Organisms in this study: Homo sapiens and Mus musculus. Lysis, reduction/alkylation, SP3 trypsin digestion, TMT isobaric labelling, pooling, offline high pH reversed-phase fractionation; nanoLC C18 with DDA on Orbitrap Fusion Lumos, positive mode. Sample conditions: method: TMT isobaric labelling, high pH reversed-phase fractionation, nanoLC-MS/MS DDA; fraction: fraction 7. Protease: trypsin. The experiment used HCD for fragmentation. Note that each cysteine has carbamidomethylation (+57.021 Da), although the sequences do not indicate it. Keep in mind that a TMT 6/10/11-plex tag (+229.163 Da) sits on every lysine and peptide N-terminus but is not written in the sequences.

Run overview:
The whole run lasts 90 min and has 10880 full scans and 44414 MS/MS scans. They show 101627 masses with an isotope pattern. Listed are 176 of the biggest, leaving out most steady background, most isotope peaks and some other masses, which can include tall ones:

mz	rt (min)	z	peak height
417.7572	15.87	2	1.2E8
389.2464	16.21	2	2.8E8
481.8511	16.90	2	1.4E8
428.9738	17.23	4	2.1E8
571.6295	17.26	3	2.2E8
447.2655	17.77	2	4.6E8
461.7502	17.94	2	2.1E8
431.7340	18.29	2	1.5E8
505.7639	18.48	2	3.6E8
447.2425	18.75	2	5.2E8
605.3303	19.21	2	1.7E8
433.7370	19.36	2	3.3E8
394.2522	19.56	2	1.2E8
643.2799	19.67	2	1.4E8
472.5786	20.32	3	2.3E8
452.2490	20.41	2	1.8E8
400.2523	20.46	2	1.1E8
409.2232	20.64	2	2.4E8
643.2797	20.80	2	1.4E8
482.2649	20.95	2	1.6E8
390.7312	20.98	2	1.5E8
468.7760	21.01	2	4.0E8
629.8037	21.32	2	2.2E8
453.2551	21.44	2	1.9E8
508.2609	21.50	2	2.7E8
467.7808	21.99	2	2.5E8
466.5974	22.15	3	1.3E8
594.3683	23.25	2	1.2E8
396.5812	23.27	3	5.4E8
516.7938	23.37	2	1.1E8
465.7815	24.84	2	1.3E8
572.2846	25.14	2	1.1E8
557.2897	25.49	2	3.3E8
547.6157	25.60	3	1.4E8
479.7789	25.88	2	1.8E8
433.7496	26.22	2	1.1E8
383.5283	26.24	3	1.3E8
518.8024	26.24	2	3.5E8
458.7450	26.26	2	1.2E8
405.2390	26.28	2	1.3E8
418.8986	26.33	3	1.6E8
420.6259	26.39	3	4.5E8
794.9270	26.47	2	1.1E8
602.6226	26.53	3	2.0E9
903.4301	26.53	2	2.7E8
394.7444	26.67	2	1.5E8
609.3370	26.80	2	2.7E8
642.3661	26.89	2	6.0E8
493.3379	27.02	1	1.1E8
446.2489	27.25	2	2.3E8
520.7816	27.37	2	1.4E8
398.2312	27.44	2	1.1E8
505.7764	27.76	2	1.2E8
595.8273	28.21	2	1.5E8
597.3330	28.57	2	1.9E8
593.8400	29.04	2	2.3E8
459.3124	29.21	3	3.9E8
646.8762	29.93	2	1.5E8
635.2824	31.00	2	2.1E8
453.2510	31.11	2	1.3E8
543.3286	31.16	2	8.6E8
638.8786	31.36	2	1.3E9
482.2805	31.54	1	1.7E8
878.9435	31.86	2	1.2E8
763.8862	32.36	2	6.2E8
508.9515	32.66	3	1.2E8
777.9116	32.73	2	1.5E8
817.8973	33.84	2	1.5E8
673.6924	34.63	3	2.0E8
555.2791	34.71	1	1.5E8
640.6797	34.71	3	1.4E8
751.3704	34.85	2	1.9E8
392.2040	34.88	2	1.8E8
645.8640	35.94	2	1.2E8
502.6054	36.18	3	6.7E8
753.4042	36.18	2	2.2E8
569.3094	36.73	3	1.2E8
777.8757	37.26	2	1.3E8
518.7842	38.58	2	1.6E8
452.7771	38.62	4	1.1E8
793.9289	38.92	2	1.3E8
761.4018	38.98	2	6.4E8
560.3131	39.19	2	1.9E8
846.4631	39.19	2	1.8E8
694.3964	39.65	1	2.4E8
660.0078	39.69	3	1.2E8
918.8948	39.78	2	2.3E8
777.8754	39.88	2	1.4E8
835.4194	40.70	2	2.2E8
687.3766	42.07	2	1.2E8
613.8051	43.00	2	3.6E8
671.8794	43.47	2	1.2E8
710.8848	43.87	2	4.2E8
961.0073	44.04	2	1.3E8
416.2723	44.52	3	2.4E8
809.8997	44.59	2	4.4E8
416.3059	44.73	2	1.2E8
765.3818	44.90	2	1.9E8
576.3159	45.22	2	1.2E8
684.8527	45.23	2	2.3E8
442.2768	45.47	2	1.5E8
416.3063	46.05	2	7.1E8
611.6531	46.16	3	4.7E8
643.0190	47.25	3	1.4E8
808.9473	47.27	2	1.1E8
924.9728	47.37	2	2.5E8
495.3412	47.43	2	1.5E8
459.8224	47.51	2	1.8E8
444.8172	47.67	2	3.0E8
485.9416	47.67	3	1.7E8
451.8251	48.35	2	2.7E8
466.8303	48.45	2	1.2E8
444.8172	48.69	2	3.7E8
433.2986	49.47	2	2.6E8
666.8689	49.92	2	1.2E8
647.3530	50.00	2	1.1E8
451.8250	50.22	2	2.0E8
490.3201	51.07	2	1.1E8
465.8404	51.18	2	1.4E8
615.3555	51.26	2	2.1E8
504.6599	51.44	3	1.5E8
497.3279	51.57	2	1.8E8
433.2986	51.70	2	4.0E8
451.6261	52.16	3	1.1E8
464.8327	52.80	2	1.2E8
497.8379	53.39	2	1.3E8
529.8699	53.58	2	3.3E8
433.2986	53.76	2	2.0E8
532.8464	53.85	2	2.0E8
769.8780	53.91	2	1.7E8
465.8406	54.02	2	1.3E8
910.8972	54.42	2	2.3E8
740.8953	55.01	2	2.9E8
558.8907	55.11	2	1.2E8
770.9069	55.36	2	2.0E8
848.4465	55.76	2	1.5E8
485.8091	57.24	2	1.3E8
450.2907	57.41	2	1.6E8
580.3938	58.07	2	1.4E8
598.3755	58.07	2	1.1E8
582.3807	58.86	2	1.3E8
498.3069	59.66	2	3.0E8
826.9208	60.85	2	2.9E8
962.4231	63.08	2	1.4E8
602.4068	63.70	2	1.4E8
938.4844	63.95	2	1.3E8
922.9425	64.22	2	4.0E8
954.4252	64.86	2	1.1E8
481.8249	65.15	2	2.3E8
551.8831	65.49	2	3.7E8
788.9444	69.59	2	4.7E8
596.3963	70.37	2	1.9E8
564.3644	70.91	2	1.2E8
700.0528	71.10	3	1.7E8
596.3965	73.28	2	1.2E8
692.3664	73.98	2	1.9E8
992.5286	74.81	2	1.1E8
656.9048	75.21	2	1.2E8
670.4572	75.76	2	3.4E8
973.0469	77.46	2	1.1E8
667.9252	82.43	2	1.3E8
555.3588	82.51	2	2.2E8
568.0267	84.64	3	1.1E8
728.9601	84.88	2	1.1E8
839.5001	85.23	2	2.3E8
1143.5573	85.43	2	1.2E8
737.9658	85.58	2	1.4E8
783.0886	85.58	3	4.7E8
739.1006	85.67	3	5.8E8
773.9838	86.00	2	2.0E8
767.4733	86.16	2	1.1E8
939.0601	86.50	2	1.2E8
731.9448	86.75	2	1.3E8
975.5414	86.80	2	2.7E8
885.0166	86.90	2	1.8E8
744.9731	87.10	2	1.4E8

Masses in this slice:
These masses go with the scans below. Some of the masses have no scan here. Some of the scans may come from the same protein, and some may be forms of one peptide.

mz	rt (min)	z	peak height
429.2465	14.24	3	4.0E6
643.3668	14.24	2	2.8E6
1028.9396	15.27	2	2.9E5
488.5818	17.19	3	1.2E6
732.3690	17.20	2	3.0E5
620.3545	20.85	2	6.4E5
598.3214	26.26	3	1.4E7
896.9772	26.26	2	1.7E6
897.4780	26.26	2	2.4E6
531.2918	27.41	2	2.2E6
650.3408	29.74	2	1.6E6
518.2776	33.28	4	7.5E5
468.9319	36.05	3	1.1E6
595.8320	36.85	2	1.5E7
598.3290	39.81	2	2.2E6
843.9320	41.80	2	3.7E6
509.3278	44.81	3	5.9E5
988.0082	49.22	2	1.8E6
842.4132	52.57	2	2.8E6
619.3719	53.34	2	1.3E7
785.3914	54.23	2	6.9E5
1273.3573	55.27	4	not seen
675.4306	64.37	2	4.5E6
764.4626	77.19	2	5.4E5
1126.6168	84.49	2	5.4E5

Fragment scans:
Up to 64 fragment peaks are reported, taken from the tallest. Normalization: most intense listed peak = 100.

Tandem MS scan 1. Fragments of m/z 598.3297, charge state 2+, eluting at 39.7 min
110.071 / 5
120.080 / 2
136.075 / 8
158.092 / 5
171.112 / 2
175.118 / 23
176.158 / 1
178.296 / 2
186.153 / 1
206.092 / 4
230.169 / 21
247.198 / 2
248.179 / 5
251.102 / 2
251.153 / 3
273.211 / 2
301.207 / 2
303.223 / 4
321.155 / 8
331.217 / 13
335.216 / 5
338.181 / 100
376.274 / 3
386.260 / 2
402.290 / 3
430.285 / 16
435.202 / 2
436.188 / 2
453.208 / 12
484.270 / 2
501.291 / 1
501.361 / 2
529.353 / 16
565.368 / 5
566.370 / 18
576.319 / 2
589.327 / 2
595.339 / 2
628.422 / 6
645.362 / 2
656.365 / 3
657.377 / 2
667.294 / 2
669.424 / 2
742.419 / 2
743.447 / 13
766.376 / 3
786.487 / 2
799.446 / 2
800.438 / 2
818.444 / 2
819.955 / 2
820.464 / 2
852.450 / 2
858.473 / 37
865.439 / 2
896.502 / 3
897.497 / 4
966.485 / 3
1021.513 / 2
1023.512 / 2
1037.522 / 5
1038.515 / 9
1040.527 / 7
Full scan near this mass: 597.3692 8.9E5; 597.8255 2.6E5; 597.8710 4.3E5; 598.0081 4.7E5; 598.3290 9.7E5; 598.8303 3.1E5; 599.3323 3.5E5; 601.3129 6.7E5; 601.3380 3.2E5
Sequence: TVVVDDYR
Chance of being right: 0.99
Protein: WD repeat-containing protein 55 (Wdr55, Q9CX97)
Peak assignments:
y(2) 338.181
b(6) 858.473
y(1) 175.118
tag ion 230.169
b(3) 529.353
b(2) 430.285
b(5) 743.447
b(1) 331.217
y(3) 453.208
imm. Y 136.075
y(2)-NH3 321.155
b(4) 628.422
y(1)-NH3 158.092
a(1) 303.223
a(2) 402.290
y(6) 766.376
precursor-H2O 2+ 589.327
a(3) 501.361
y(7) 865.439
y(3)-H2O 435.202

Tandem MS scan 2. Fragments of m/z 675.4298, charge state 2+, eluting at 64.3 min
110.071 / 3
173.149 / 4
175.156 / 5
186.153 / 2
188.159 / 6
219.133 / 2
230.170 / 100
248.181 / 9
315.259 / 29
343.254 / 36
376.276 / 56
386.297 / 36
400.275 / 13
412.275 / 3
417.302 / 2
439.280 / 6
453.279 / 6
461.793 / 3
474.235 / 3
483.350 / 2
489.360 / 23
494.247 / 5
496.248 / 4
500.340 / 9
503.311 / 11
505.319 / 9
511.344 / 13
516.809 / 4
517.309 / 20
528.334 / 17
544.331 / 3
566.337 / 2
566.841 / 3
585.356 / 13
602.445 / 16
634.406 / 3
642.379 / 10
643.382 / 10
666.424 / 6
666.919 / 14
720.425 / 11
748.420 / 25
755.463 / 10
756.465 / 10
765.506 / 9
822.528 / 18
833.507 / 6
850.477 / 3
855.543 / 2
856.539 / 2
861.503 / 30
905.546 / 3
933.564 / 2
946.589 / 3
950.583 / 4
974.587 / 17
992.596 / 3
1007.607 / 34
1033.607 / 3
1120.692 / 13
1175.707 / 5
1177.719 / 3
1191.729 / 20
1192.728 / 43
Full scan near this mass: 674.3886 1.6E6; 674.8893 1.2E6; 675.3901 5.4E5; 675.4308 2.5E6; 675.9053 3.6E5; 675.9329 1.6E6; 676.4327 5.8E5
Sequence: IGQGYLIK
Chance of being right: 0.99
Protein: Large ribosomal subunit protein uL3 (Rpl3, P27659)
Peak assignments:
tag ion 230.170
y(1) 376.276
b(1) 343.254
y(7) 1007.607
b(6) 861.503
a(1) 315.259
b(5) 748.420
y(2) 489.360
y(5) 822.528
b(7) 974.587
b(3) 528.334
y(3) 602.445
precursor-NH3 2+ 666.919
b(4) 585.356
b(2) 400.275
a(5) 720.425
a(3) 500.340
y(4) 765.506
a(6) 833.507
precursor-H2O 2+ 666.424
y(6) 950.583
a(7) 946.589
y(6)-NH3 933.564

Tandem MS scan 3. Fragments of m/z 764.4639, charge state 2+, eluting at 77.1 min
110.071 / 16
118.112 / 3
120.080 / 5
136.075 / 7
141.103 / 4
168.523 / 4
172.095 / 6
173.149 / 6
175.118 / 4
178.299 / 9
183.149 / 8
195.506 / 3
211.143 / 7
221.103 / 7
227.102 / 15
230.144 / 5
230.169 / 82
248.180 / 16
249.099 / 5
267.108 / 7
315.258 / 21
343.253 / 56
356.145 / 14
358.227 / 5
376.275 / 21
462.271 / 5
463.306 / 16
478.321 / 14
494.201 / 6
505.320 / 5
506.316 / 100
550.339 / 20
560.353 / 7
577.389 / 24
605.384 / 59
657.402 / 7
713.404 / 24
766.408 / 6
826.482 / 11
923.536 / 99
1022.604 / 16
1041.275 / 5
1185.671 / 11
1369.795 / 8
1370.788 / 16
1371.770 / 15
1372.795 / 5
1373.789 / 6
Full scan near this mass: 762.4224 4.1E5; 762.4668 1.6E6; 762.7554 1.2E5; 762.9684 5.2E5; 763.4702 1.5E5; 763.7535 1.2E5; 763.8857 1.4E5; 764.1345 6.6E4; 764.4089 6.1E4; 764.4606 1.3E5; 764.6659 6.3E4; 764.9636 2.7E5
Sequence: LYVPLYSSK
Chance of being right: 0.99
Protein: E3 ubiquitin-protein ligase UBR5 (Ubr5, Q80TP3)
Peak assignments:
b(2) 506.316
y(6) 923.536
tag ion 230.169
b(3) 605.384
b(1) 343.253
a(3) 577.389
y(4) 713.404
a(1) 315.258
y(1) 376.275
y(3) 550.339
y(7) 1022.604
y(2) 463.306
a(2) 478.321
y(5) 826.482
y(8) 1185.671
int(PL-CO) 183.149
int(PL) 211.143
imm. Y 136.075
y(6) 2+ 462.271

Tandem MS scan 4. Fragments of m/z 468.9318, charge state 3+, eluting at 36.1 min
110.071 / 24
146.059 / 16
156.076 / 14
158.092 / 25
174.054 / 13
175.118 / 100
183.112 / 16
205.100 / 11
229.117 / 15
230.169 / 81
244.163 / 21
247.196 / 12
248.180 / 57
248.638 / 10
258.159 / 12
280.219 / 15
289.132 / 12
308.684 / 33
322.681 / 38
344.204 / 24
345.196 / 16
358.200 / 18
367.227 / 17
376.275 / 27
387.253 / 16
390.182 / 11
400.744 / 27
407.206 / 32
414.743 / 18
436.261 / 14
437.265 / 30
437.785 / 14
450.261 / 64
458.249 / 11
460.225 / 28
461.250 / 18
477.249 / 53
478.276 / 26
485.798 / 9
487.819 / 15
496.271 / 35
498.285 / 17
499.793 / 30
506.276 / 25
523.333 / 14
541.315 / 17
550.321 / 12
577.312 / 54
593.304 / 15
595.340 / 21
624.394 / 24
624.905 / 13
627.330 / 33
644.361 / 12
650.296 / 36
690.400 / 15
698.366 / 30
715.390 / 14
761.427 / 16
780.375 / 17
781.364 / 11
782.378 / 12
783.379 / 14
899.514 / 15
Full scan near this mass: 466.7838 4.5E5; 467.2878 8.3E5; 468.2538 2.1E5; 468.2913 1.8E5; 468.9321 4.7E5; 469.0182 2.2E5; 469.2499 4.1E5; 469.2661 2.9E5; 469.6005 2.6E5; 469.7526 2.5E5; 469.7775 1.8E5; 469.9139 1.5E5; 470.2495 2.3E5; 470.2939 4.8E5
Sequence: REEAIAVTMR
Chance of being right: 0.99
Protein: E3 ubiquitin-protein ligase UBR5 (Ubr5, Q80TP3)
Peak assignments:
y(1) 175.118
tag ion 230.169
b(6) 2+ 450.261
y(5) 577.312
b(3) 2+ 322.681
b(3)-NH3 627.330
y(3) 407.206
b(7) 2+ 499.793
b(4)-NH3 698.366
y(1)-NH3 158.092
y(4) 506.276
b(5) 2+ 414.743
b(4) 2+ 358.200
b(8)-H2O 2+ 541.315
b(2)-NH3 498.285
y(7) 761.427
y(6) 690.400
b(6) 899.514
b(4) 715.390
b(3) 644.361
b(2) 2+ 258.159
b(8) 2+ 550.321
y(2)-NH3 289.132
y(3)-NH3 390.182

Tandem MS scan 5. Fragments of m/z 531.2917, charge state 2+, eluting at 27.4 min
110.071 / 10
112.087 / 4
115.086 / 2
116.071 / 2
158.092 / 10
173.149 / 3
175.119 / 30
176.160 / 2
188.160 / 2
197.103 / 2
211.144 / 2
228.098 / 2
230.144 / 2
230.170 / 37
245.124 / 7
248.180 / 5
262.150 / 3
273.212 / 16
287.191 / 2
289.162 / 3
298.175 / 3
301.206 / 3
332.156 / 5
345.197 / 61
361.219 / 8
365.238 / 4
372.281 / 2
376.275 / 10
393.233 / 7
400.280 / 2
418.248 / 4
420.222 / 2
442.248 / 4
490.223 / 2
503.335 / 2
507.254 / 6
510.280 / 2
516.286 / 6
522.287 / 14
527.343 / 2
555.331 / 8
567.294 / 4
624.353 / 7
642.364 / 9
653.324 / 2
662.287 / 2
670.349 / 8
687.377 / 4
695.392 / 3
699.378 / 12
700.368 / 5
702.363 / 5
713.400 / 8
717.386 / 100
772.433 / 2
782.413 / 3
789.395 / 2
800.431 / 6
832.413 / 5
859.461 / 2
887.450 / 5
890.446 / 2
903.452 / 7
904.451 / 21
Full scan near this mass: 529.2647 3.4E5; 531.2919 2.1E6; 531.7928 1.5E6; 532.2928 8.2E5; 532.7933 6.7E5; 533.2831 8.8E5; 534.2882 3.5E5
Sequence: DPLSASSR
Chance of being right: 0.99
Protein: E3 ubiquitin-protein ligase UBR5 (Ubr5, Q80TP3)
Peak assignments:
y(7) 717.386
b(1) 345.197
tag ion 230.170
y(1) 175.119
precursor-H2O 2+ 522.287
y(7)-H2O 699.378
y(1)-NH3 158.092
b(4) 642.364
b(3) 555.331
b(5) 713.400
y(2)-NH3 245.124
b(4)-H2O 624.353
b(6) 800.431
y(5) 507.254
y(3)-NH3 332.156
b(2) 442.248
imm. R-NH3 112.087
b(6)-H2O 782.413
y(2) 262.150
b(5)-H2O 695.392
int(PLS) 298.175
a(6) 772.433
y(4) 420.222
int(PL) 211.144
y(5)-NH3 490.223
a(3) 527.343

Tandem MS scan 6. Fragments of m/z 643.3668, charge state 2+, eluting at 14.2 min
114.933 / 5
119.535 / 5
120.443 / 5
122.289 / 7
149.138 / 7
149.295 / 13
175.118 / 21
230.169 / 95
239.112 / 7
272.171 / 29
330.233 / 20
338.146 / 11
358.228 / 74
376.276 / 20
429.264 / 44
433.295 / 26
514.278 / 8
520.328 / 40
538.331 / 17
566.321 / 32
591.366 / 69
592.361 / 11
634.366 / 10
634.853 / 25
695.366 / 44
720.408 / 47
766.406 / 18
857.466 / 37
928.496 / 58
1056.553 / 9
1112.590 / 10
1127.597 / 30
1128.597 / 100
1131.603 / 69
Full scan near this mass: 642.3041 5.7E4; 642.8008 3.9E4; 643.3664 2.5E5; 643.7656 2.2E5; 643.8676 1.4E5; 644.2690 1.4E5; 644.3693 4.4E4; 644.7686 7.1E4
Sequence: QAHEASGK
Chance of being right: 0.99
Protein: Argininosuccinate lyase (Asl, Q91YI0)
Peak assignments:
tag ion 230.169
b(1) 358.228
y(4) 591.366
y(7) 928.496
y(5) 720.408
b(2) 429.264
b(4) 695.366
y(3) 520.328
y(6) 857.466
b(3) 566.321
y(2) 433.295
precursor-NH3 2+ 634.853
y(1) 376.276
a(1) 330.233
b(5) 766.406
a(3) 538.331
int(AHE) 338.146
precursor-H2O 2+ 634.366

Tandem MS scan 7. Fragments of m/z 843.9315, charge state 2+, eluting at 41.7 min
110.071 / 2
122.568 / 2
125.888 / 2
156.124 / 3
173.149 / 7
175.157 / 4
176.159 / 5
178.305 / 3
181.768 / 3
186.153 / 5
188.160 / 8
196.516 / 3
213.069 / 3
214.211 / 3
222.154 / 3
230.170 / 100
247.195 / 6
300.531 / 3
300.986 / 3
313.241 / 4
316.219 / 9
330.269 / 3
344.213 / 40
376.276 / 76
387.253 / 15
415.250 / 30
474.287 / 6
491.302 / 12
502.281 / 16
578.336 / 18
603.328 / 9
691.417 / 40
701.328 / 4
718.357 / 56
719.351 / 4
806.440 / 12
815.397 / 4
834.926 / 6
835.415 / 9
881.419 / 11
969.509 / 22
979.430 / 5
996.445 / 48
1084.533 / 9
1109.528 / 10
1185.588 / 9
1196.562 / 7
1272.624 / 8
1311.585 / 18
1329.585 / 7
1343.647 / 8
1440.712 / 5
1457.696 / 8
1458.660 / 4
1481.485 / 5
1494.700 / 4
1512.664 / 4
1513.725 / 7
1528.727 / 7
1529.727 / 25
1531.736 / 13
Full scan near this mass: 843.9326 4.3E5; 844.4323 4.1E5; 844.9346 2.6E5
Sequence: NASTDYDLSDK
Chance of being right: 0.99
Protein: Large ribosomal subunit protein uL3 (Rpl3, P27659)
Peak assignments:
tag ion 230.170
y(1) 376.276
b(5) 718.357
b(7) 996.445
b(1) 344.213
y(4) 691.417
b(2) 415.250
y(6) 969.509
y(3) 578.336
b(10) 1311.585
b(3) 502.281
a(2) 387.253
y(2) 491.302
y(5) 806.440
b(6) 881.419
b(8) 1109.528
precursor-NH3 2+ 835.415
b(4) 603.328
y(7) 1084.533
a(1) 316.219
y(8) 1185.588
y(9) 1272.624
y(10) 1343.647
b(9) 1196.562
a(3) 474.287
precursor-H2O 2+ 834.926
b(5)-NH3 701.328

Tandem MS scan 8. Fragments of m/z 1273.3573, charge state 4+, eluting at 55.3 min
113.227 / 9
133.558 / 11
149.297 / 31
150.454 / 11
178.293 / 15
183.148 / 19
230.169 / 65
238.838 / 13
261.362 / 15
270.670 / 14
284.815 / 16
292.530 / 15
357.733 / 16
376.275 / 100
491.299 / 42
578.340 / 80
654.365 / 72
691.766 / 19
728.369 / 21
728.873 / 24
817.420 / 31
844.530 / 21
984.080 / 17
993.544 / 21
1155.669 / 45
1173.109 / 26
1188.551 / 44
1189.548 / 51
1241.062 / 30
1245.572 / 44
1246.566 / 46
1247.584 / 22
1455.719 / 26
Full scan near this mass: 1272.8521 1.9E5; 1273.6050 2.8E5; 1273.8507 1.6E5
Sequence: QEKPVN(+0.98)GEDKGDSGVDTQNSEGNADEEDPLGPNCYYDK picked at isotope +2
Chance of being right: 0.90
Protein: Protein LSM14 homolog A (Lsm14a, Q8K2F8)
Peak assignments:
y(1) 376.275
b(6) 2+ 578.340
y(3) 654.365
tag ion 230.169
y(7) isotope 1189.548
y(8) isotope 1246.566
b(6) 1155.669
y(8) 1245.572
y(7) 1188.551
y(2) 491.299
y(4) 817.420
y(10) 1455.719
y(10) 2+ isotope 728.873
b(3) 844.530
b(12) 2+ 993.544
y(10) 2+ 728.369

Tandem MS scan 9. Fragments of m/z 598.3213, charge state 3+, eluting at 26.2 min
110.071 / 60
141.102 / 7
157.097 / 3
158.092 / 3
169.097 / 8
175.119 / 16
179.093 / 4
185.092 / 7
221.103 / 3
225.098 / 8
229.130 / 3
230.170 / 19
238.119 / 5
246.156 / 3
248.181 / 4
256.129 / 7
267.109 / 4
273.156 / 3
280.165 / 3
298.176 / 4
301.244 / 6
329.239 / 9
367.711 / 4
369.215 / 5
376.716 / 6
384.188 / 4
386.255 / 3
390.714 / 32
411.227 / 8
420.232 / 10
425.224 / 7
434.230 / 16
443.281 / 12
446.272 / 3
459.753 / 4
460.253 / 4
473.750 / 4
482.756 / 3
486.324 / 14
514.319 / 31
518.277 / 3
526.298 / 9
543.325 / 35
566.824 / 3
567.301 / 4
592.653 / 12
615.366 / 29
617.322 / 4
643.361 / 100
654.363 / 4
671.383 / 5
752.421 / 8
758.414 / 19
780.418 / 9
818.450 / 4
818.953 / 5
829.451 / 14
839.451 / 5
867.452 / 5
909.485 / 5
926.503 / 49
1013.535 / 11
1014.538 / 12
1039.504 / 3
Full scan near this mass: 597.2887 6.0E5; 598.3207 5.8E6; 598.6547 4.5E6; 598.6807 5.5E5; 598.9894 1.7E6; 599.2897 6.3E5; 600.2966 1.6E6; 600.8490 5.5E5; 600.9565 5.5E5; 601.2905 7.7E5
Sequence: VGGAEHSPASQPSLAR
Chance of being right: 0.99
Protein: Lipase maturation factor 1 (Lmf1, Q3U3R4)
Peak assignments:
b(5) 643.361
imm. H 110.071
y(9) 926.503
y(5) 543.325
b(6) 2+ 390.714
b(4) 514.319
a(5) 615.366
y(7) 758.414
tag ion 230.170
y(1) 175.119
b(7) 2+ 434.230
a(4) 486.324
y(8) 829.451
y(10) isotope 1014.538
b(3) 443.281
y(10) 1013.535
b(1) 329.239
b(6) 780.418
y(5)-NH3 526.298
int(PA) 169.097
a(6) 752.421
int(HS) 225.098
int(SPA) 256.129
int(PA-CO) 141.102
int(SP) 185.092
b(7)-H2O 2+ 425.224
a(1) 301.244
y(9)-NH3 909.485
y(6) 671.383
b(7) 867.452
int(PSLA) 369.215
a(7) 839.451
int(SPA-H2O) 238.119
int(PSL) 298.176
int(PASQ) 384.188
int(EH) 267.109
y(6)-NH3 654.363
b(8)-H2O 2+ 473.750
int(SP-CO) 157.097
y(1)-NH3 158.092
y(2)-NH3 229.130
b(8) 2+ 482.756
y(4) 446.272
y(2) 246.156
b(2) 386.255
int(PSL-H2O) 280.165
b(9) 2+ 518.277

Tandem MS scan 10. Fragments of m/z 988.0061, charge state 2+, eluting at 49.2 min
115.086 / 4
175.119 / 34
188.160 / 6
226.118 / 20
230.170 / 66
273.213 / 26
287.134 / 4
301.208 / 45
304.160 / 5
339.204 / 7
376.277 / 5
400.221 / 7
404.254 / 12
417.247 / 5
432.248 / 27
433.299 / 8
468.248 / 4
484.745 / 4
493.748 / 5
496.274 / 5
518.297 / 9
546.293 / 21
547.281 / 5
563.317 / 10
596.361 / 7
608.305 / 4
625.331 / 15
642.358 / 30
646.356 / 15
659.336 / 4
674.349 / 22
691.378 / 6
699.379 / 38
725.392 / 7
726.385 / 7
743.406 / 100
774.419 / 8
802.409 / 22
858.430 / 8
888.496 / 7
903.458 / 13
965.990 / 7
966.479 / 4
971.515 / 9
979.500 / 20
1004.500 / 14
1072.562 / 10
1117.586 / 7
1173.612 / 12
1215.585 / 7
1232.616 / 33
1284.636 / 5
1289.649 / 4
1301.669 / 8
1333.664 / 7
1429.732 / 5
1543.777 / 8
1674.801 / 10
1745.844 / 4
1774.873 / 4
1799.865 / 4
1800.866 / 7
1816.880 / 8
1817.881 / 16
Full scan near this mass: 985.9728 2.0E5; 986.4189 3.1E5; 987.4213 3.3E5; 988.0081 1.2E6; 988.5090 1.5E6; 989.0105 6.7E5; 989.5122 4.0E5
Sequence: AMNQQTTLDTPQLER
Chance of being right: 0.99
Protein: E3 ubiquitin-protein ligase UBR5 (Ubr5, Q80TP3)
Peak assignments:
y(6) 743.406
tag ion 230.170
b(1) 301.208
y(1) 175.119
b(9) 1232.616
y(5) 642.358
b(2) 432.248
a(1) 273.213
b(4) 674.349
b(5) 802.409
b(3) 546.293
precursor-NH3 2+ 979.500
int(PQ) 226.118
a(4) 646.356
y(5)-NH3 625.331
b(7) 1004.500
b(6) 903.458
y(10) 1173.612
a(2) 404.254
y(9) 1072.562
y(14) 1674.801
a(3) 518.297
y(8) 971.515
y(13) 1543.777
y(7) 858.430
y(11) 1301.669
int(PQL) 339.204
b(9)-NH3 1215.585
y(3)-NH3 400.221
b(8) 1117.586
b(10) 1333.664
y(6)-H2O 725.392
y(6)-NH3 726.385
y(11)-NH3 1284.636
y(2) 304.160
y(12) 1429.732
y(3) 417.247
int(PQLE) 468.248
y(2)-NH3 287.134

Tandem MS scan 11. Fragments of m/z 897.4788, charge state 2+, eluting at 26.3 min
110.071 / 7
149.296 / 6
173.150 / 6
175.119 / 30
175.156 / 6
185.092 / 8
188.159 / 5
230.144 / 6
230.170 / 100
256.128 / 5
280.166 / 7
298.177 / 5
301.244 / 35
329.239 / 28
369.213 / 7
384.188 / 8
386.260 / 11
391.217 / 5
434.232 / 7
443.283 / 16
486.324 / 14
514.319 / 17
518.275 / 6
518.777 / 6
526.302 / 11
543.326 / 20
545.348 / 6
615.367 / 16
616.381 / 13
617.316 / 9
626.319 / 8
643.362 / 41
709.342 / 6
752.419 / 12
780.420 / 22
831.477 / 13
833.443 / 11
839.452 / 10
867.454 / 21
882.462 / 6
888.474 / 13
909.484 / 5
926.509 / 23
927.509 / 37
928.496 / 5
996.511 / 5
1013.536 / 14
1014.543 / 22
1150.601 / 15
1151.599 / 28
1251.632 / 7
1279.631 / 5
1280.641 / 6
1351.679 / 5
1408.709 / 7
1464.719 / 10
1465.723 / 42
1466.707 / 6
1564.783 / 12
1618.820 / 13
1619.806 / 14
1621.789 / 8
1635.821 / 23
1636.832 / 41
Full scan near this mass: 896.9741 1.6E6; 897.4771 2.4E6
Sequence: VGGAEHSPASQPSLAR picked at isotope +1
Chance of being right: 0.99
Protein: Lipase maturation factor 1 (Lmf1, Q3U3R4)
Peak assignments:
tag ion 230.170
y(15) isotope 1465.723
b(5) 643.362
y(9) isotope 927.509
a(1) 301.244
y(1) 175.119
y(11) isotope 1151.599
b(1) 329.239
y(9) 926.509
y(10) isotope 1014.543
b(6) 780.420
b(7) 867.454
y(5) 543.326
b(4) 514.319
b(3) 443.283
a(5) 615.367
y(11) 1150.601
a(4) 486.324
y(10) 1013.536
precursor-NH3 2+ 888.474
b(2) 386.260
y(5)-NH3 526.302
y(15) 1464.719
a(7) 839.452
int(PASQ) 384.188
int(SP) 185.092
int(PSL-H2O) 280.166
imm. H 110.071
int(PSLA) 369.213
y(12) isotope 1280.641
b(9) 2+ isotope 518.777
b(9) 2+ 518.275
y(10)-NH3 996.511
int(SPA) 256.128
int(PSL) 298.177
y(12) 1279.631
y(9)-NH3 909.484

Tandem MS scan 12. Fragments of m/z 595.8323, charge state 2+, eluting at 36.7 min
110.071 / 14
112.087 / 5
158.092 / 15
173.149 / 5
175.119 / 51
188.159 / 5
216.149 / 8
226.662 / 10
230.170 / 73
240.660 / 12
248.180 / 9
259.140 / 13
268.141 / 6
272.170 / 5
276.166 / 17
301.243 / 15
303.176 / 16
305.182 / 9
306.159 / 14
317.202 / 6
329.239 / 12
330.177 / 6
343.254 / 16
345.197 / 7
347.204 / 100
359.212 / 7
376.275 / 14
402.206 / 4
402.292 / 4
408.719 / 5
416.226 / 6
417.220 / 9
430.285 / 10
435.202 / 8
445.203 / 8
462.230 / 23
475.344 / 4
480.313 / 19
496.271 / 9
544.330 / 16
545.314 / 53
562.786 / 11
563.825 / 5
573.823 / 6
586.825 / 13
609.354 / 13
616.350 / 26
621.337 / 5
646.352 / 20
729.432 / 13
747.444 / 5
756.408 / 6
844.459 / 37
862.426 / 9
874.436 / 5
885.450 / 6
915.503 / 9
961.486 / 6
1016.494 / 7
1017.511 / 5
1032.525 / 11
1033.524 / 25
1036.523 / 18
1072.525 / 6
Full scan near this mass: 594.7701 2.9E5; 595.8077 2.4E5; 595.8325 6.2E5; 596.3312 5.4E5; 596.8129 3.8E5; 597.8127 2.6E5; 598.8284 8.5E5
Sequence: no confident match

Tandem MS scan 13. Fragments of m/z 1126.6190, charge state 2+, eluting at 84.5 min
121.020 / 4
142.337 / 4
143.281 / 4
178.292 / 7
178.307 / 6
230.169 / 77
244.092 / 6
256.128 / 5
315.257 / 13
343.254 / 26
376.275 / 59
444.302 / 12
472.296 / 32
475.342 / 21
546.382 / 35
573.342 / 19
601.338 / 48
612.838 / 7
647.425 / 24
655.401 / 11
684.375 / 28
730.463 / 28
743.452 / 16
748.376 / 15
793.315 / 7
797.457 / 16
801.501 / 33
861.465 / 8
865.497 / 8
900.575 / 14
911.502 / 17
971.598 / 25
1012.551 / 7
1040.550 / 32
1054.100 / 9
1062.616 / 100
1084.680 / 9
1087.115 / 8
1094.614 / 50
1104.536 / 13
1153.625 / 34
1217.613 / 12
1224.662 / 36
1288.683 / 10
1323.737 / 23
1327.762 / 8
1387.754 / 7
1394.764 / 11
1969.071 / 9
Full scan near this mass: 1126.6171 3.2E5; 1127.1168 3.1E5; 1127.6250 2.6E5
Sequence: LEEM(+15.99)INELAVAM(+15.99)TAVK
Chance of being right: 0.99
Protein: Transmembrane emp24 domain-containing protein 2 (Tmed2, Q9R0Q3)
Peak assignments:
tag ion 230.169
y(1) 376.275
precursor-CH4SO 2+ 1094.614
b(3) 601.338
b(9)-CH4SO 1224.662
y(3) 546.382
b(8)-CH4SO 1153.625
y(6)-CH4SO 801.501
b(2) 472.296
b(7)-CH4SO 1040.550
b(4)-CH4SO 684.375
y(5)-CH4SO 730.463
b(1) 343.254
y(4) 647.425
b(10)-CH4SO 1323.737
y(2) 475.342
a(3) 573.342
b(6)-CH4SO 911.502
b(5)-CH4SO 797.457
b(4) 748.376
y(7)-CH4SO 900.575
a(1) 315.257
b(7) 1104.536
b(8) 1217.613
a(2) 444.302
b(11)-CH4SO 1394.764
b(9) 1288.683
b(5) 861.465
y(6) 865.497
b(10) 1387.754

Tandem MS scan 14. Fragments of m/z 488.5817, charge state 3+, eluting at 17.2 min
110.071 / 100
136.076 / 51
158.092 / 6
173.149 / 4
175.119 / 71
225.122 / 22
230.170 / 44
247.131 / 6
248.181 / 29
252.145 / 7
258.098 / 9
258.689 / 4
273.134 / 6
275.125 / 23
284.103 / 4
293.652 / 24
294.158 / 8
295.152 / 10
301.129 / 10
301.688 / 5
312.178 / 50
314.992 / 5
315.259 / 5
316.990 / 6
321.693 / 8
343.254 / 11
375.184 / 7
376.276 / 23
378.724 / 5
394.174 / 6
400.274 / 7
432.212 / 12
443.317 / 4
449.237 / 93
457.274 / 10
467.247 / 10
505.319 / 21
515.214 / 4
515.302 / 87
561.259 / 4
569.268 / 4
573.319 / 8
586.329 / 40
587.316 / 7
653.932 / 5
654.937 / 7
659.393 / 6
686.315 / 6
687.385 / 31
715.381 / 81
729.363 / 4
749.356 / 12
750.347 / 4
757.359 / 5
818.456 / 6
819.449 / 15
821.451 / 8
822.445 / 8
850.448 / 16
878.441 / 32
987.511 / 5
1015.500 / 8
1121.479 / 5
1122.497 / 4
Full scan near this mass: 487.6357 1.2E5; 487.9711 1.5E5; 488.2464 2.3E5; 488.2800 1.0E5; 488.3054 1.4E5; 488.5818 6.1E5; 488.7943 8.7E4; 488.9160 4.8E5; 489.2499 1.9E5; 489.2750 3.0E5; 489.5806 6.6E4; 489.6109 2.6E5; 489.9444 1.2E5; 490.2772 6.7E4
Sequence: LGDAEYHHHR
Chance of being right: 0.99
Protein: Protein Jade-3 (Jade3, Q6IE82)
Peak assignments:
imm. H 110.071
y(3) 449.237
b(3) 515.302
b(5) 715.381
y(1) 175.119
imm. Y 136.076
y(2) 312.178
tag ion 230.170
b(6) 878.441
a(5) 687.385
y(4) 2+ 293.652
int(HH) 275.125
y(3) 2+ 225.122
a(6) 850.448
y(3)-NH3 432.212
y(5) 749.356
b(1) 343.254
int(YH) 301.129
y(2)-NH3 295.152
b(7) 1015.500
y(5) 2+ 375.184
b(2) 400.274
int(HH-CO) 247.131
y(1)-NH3 158.092
int(YH-CO) 273.134
y(9) 1121.479
a(1) 315.259
a(7) 987.511
y(4)-NH3 569.268

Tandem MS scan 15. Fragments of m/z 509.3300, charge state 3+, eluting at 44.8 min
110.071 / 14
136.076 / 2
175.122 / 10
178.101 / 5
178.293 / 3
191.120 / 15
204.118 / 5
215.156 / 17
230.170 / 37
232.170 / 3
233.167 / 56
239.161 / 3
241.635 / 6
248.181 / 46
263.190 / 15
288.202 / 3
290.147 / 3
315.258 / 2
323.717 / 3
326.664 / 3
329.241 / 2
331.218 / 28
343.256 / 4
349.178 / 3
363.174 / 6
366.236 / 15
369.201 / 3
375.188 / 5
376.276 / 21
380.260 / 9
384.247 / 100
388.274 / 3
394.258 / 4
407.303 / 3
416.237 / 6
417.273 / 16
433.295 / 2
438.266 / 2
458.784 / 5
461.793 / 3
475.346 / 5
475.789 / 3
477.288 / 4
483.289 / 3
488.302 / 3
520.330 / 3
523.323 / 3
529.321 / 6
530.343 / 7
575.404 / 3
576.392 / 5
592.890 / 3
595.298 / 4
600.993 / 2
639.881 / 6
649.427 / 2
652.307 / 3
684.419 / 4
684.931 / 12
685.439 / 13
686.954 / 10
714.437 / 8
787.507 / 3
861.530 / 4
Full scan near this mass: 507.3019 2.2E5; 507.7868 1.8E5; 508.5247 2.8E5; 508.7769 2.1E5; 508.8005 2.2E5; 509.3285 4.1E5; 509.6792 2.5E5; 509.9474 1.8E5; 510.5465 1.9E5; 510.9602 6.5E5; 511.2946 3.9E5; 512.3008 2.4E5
Sequence: no reliable match

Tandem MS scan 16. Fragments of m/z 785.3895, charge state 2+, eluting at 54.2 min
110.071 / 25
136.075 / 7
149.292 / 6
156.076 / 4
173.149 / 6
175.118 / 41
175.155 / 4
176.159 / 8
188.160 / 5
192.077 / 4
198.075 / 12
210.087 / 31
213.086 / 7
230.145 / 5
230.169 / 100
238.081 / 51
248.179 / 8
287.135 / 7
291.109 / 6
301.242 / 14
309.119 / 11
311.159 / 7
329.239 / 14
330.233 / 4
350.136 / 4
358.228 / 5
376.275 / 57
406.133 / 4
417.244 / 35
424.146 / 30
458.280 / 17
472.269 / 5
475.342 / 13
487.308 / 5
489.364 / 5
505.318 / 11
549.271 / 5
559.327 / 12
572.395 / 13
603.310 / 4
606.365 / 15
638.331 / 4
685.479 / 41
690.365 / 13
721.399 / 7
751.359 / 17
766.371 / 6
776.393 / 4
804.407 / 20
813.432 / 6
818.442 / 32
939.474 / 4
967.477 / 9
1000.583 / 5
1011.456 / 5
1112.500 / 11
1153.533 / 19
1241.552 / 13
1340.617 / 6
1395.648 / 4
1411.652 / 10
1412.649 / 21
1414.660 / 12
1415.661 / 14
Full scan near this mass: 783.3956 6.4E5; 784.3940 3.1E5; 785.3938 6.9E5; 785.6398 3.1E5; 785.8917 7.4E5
Sequence: VETMNYADIER
Chance of being right: 0.99
Protein: Dihydrolipoyllysine-residue succinyltransferase component of 2-oxoglutarate dehydrogenase complex, mitochondrial (Dlst, Q9D2G2)
Peak assignments:
tag ion 230.169
y(1) 175.118
y(3) 417.244
b(5) 804.407
b(8) 1153.533
b(2) 458.280
a(1) 301.242
b(1) 329.239
b(4) 690.365
y(10) 1241.552
b(3) 559.327
y(9) 1112.500
b(6) 967.477
y(2)-NH3 287.135
imm. Y 136.075
y(6) 766.371
y(8) 1011.456
precursor-H2O 2+ 776.393
int(YAD) 350.136
b(10) 1395.648
a(6) 939.474
y(5) 603.310

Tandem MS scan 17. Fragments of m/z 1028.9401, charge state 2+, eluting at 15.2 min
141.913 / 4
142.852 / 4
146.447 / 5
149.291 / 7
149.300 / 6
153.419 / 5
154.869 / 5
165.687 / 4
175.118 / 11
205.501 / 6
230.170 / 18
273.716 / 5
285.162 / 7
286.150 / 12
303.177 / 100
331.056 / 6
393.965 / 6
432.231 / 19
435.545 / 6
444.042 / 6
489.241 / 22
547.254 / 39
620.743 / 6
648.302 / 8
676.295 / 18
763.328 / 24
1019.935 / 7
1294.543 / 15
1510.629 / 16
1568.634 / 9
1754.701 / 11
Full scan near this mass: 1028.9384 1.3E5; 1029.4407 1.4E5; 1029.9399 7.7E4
Sequence: SDDESPSTSSGSSDADQR
Chance of being right: 0.90
Protein: Ubiquitin-conjugating enzyme E2 E3 (Ube2e3, P52483)
Peak assignments:
y(2) 303.177
b(3) 547.254
b(5) 763.328
y(4) 489.241
b(2) 432.231
tag ion 230.170
b(4) 676.295
y(15) 1510.629
y(13) 1294.543
y(2)-NH3 286.150
y(1) 175.118
b(16) 1754.701
b(14) 1568.634
a(4) 648.302
precursor-H2O 2+ 1019.935

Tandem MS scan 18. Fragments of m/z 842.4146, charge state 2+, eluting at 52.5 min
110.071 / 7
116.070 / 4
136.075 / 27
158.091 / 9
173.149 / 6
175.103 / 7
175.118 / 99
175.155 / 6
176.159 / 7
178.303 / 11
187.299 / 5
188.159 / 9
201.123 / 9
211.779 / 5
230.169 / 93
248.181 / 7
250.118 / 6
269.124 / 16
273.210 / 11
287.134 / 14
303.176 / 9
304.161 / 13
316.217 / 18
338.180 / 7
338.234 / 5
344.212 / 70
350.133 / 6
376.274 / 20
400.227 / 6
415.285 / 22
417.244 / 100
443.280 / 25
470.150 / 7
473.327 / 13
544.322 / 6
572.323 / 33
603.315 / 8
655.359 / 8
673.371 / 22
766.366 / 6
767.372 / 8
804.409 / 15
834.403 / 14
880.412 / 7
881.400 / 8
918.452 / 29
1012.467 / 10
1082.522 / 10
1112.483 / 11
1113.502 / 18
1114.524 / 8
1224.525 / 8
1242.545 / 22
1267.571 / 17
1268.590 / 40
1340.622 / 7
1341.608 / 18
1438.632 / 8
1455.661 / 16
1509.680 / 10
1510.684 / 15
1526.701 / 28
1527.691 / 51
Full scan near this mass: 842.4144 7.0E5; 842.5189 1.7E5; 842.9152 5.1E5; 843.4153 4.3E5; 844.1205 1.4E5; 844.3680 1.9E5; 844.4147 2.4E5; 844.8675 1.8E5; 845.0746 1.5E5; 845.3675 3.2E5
Against scan 16, the neutral mass is about 114.05 Da heavier. Shared peaks include scan 16's y(1), y(3), y(5) and y(6). Moved by the same mass: scan 16's b(1) to 443.280 (b(2) here), b(2) to 572.323 (b(3) here), b(3) to 673.371 (b(4) here), b(4) to 804.409 (b(5) here), b(5) to 918.452 (b(6) here).
Sequence: NVETMNYADIER
Chance of being right: 0.99
Protein: Dihydrolipoyllysine-residue succinyltransferase component of 2-oxoglutarate dehydrogenase complex, mitochondrial (Dlst, Q9D2G2)
Peak assignments:
y(3) 417.244
y(1) 175.118
tag ion 230.169
b(1) 344.212
b(3) 572.323
b(6) 918.452
imm. Y 136.075
b(2) 443.280
a(2) 415.285
b(4) 673.371
a(1) 316.217
b(9) 1267.571
b(5) 804.409
y(2)-NH3 287.134
y(2) 304.161
y(1)-NH3 158.091
y(5) 603.315
y(10)-NH3 1224.525
b(4)-H2O 655.359
y(11) 1340.622
y(7) 880.412
int(YAD) 350.133
y(6) 766.366
a(3) 544.322

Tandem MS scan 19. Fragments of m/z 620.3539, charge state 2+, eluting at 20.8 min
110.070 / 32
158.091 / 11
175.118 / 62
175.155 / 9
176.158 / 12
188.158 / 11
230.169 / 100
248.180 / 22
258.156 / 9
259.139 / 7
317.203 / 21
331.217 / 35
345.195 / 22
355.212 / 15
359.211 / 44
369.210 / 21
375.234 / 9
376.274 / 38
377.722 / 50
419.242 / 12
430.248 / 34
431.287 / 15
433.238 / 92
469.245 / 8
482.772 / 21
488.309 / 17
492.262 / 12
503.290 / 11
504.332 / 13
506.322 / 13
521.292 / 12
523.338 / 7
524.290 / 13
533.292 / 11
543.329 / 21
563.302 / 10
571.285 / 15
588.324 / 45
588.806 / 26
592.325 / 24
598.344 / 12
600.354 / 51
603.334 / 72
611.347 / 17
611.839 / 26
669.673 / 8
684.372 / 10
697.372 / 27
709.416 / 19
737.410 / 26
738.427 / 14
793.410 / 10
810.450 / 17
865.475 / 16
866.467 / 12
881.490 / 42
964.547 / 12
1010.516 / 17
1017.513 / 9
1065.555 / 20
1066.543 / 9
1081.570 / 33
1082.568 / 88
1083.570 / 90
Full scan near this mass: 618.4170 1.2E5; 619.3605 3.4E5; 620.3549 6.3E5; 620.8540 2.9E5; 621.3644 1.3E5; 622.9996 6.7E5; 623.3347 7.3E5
Sequence: EALGHQVTR
Chance of being right: 0.99
Protein: Probable arginine--tRNA ligase, mitochondrial (Rars2, Q3U186)
Peak assignments:
tag ion 230.169
b(6) 2+ 433.238
y(1) 175.118
b(4) 600.354
b(1) 359.211
y(8) 881.490
a(1) 331.217
b(2) 430.248
imm. H 110.070
y(6) 697.372
b(5) 737.410
precursor-NH3 2+ 611.839
b(3) 543.329
b(7) 2+ 482.772
b(5) 2+ 369.210
a(5) 709.416
y(7) 810.450
precursor-H2O 2+ 611.347
b(6) 865.475
b(8)-H2O 2+ 524.290
b(7) 964.547
y(1)-NH3 158.091
b(8) 2+ 533.292
y(4) 503.290
y(2)-H2O 258.156
y(3) 375.234
y(2)-NH3 259.139

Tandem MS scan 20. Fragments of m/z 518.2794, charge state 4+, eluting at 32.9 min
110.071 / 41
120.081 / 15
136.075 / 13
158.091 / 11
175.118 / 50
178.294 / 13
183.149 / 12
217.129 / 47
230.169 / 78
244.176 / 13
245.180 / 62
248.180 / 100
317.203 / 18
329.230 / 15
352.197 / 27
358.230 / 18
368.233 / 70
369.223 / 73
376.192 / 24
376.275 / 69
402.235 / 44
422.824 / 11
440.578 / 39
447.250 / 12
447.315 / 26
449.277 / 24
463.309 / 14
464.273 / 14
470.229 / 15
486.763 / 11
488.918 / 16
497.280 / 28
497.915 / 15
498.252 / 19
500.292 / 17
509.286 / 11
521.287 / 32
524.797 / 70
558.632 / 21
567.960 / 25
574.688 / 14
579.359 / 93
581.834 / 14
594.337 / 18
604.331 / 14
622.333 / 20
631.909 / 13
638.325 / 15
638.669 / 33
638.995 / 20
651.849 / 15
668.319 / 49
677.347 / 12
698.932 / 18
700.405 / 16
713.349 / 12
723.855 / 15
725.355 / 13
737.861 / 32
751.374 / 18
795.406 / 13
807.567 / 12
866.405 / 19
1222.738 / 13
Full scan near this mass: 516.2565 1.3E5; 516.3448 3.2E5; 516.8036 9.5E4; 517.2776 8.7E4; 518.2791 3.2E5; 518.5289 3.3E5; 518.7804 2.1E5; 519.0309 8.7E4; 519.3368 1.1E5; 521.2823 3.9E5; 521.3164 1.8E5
Sequence: SFGTEDRPTDRPIPPR
Chance of being right: 0.99
Protein: Protein LSM14 homolog A (Lsm14a, Q8K2F8)
Peak assignments:
y(5) 579.359
tag ion 230.169
y(3) 369.223
y(6) 2+ 368.233
y(9) 2+ 524.797
y(1) 175.118
b(10) 2+ 668.319
y(10) 3+ 402.235
y(11) 3+ 440.578
b(11)-NH3 2+ 737.861
b(3) 521.287
y(3)-NH3 352.197
b(13) 3+ 567.960
b(4) 622.333
b(11) 3+ isotope 498.252
b(6) 866.405
y(10)-NH3 2+ 594.337
b(5) 751.374
b(1) 317.203
imm. F 120.081
y(11)-NH3 2+ 651.849
b(11) 3+ 497.915
b(4)-H2O 604.331
b(2) 464.273
y(14)-NH3 2+ 795.406
y(1)-NH3 158.091

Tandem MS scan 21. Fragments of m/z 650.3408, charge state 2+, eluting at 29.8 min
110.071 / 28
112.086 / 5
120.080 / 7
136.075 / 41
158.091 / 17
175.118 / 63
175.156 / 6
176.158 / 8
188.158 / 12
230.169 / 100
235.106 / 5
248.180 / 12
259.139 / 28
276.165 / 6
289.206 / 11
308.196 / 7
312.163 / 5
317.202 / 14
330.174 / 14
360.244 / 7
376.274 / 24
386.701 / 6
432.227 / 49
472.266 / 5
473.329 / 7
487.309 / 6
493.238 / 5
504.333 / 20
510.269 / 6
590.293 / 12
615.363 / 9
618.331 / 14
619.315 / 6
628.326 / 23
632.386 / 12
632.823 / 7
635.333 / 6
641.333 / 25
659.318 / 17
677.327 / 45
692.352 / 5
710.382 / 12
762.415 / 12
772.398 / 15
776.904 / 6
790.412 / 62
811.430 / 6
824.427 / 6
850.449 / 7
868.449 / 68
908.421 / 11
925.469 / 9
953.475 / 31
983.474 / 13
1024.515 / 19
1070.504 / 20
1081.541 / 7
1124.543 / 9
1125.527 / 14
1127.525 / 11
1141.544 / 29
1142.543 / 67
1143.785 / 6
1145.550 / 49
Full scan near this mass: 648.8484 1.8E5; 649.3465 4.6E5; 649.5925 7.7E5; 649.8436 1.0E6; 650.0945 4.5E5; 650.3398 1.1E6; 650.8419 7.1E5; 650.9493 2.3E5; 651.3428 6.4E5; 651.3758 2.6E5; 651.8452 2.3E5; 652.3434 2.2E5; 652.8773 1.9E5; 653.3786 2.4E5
Sequence: SDGTSLYATR
Chance of being right: 0.99
Protein: Probable arginine--tRNA ligase, mitochondrial (Rars2, Q3U186)
Peak assignments:
tag ion 230.169
y(8) 868.449
y(1) 175.118
b(6) 790.412
b(2) 432.227
b(5) 677.327
imm. Y 136.075
b(7) 953.475
y(2)-NH3 259.139
precursor-H2O 2+ 641.333
b(8) 1024.515
y(1)-NH3 158.091
b(5)-H2O 659.318
b(6)-H2O 772.398
y(3)-NH3 330.174
b(1) 317.202
y(9) 983.474
b(4) 590.293
a(6) 762.415
y(6) 710.382
a(1) 289.206
y(2) 276.165
y(4) 510.269
y(7) 811.430
int(YA) 235.106
imm. R-NH3 112.086
y(4)-NH3 493.238

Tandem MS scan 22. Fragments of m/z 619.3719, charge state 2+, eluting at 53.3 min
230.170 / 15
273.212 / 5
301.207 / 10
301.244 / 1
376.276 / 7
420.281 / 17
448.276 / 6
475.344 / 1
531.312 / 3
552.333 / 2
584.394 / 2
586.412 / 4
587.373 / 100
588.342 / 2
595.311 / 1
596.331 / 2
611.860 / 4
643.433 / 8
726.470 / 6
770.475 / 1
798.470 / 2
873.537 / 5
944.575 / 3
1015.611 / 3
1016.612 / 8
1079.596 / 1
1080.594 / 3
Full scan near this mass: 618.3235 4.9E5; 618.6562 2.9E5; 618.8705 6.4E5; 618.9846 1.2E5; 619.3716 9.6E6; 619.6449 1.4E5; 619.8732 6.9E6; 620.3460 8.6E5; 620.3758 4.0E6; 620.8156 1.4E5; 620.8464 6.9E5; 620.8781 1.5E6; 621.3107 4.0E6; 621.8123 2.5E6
Sequence: AFM(+15.99)GPLK
Chance of being right: 0.99
Protein: Large ribosomal subunit protein uL3 (Rpl3, P27659)
Peak assignments:
precursor-CH4SO 2+ 587.373
a(2) 420.281
tag ion 230.170
b(1) 301.207
y(4) 643.433
y(1) 376.276
b(2) 448.276
y(5)-CH4SO 726.470
a(1) 273.212
y(6)-CH4SO 873.537
y(3) 586.412
b(3)-CH4SO 531.312
b(6)-CH4SO 798.470
b(3) 595.311

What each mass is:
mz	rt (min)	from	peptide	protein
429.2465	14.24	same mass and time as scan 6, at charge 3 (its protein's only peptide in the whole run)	QAHEASGK	Asl (rests on one peptide)
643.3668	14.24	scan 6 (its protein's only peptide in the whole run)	QAHEASGK	Asl (rests on one peptide)
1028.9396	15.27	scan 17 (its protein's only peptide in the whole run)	SDDESPSTSSGSSDADQR	Ube2e3 (rests on one peptide)
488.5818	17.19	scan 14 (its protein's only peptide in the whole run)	LGDAEYHHHR	Jade3 (rests on one peptide)
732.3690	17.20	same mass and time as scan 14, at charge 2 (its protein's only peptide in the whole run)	LGDAEYHHHR	Jade3 (rests on one peptide)
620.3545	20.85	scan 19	EALGHQVTR	Rars2
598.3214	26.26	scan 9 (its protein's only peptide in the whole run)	VGGAEHSPASQPSLAR	Lmf1 (rests on one peptide)
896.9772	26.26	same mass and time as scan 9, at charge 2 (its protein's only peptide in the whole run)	VGGAEHSPASQPSLAR	Lmf1 (rests on one peptide)
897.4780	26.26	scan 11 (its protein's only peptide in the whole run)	VGGAEHSPASQPSLAR picked at isotope +1	Lmf1 (rests on one peptide)
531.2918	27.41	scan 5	DPLSASSR	Ubr5
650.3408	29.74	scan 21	SDGTSLYATR	Rars2
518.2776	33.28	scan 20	SFGTEDRPTDRPIPPR	Lsm14a
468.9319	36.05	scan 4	REEAIAVTMR	Ubr5
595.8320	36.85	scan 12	unknown	-
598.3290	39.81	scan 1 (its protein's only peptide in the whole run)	TVVVDDYR	Wdr55 (rests on one peptide)
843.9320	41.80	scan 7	NASTDYDLSDK	Rpl3
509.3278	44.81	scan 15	unknown	-
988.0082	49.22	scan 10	AMNQQTTLDTPQLER	Ubr5
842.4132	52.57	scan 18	NVETMNYADIER	Dlst
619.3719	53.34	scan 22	AFM(+15.99)GPLK	Rpl3
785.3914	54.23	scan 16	VETMNYADIER	Dlst
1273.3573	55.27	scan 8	QEKPVN(+0.98)GEDKGDSGVDTQNSEGNADEEDPLGPNCYYDK picked at isotope +2	Lsm14a
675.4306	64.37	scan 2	IGQGYLIK	Rpl3
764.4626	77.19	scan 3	LYVPLYSSK	Ubr5
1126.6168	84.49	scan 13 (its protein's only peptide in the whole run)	LEEM(+15.99)INELAVAM(+15.99)TAVK	Tmed2 (rests on one peptide)

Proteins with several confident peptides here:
- Scans 2, 7 and 22: 3 peptides of Large ribosomal subunit protein uL3 (Rpl3, P27659). These scans cover residues 287-294, 302-312 and 387-393 of its 403 residues.
- Scans 3, 4, 5 and 10: 4 peptides of E3 ubiquitin-protein ligase UBR5 (Ubr5, Q80TP3). These scans cover residues 1346-1353, 1412-1421, 1954-1968 and 2765-2773 of its 2792 residues.
- Scans 8 and 20: 2 peptides of Protein LSM14 homolog A (Lsm14a, Q8K2F8). These scans cover residues 43-58 and 327-364 of its 462 residues.
- Scans 16 and 18: 2 peptides of Dihydrolipoyllysine-residue succinyltransferase component of 2-oxoglutarate dehydrogenase complex, mitochondrial (Dlst, Q9D2G2). These scans cover residues 335-346 of its 454 residues.
- Scans 19 and 21: 2 peptides of Probable arginine--tRNA ligase, mitochondrial (Rars2, Q3U186). These scans cover residues 159-167 and 316-325 of its 578 residues.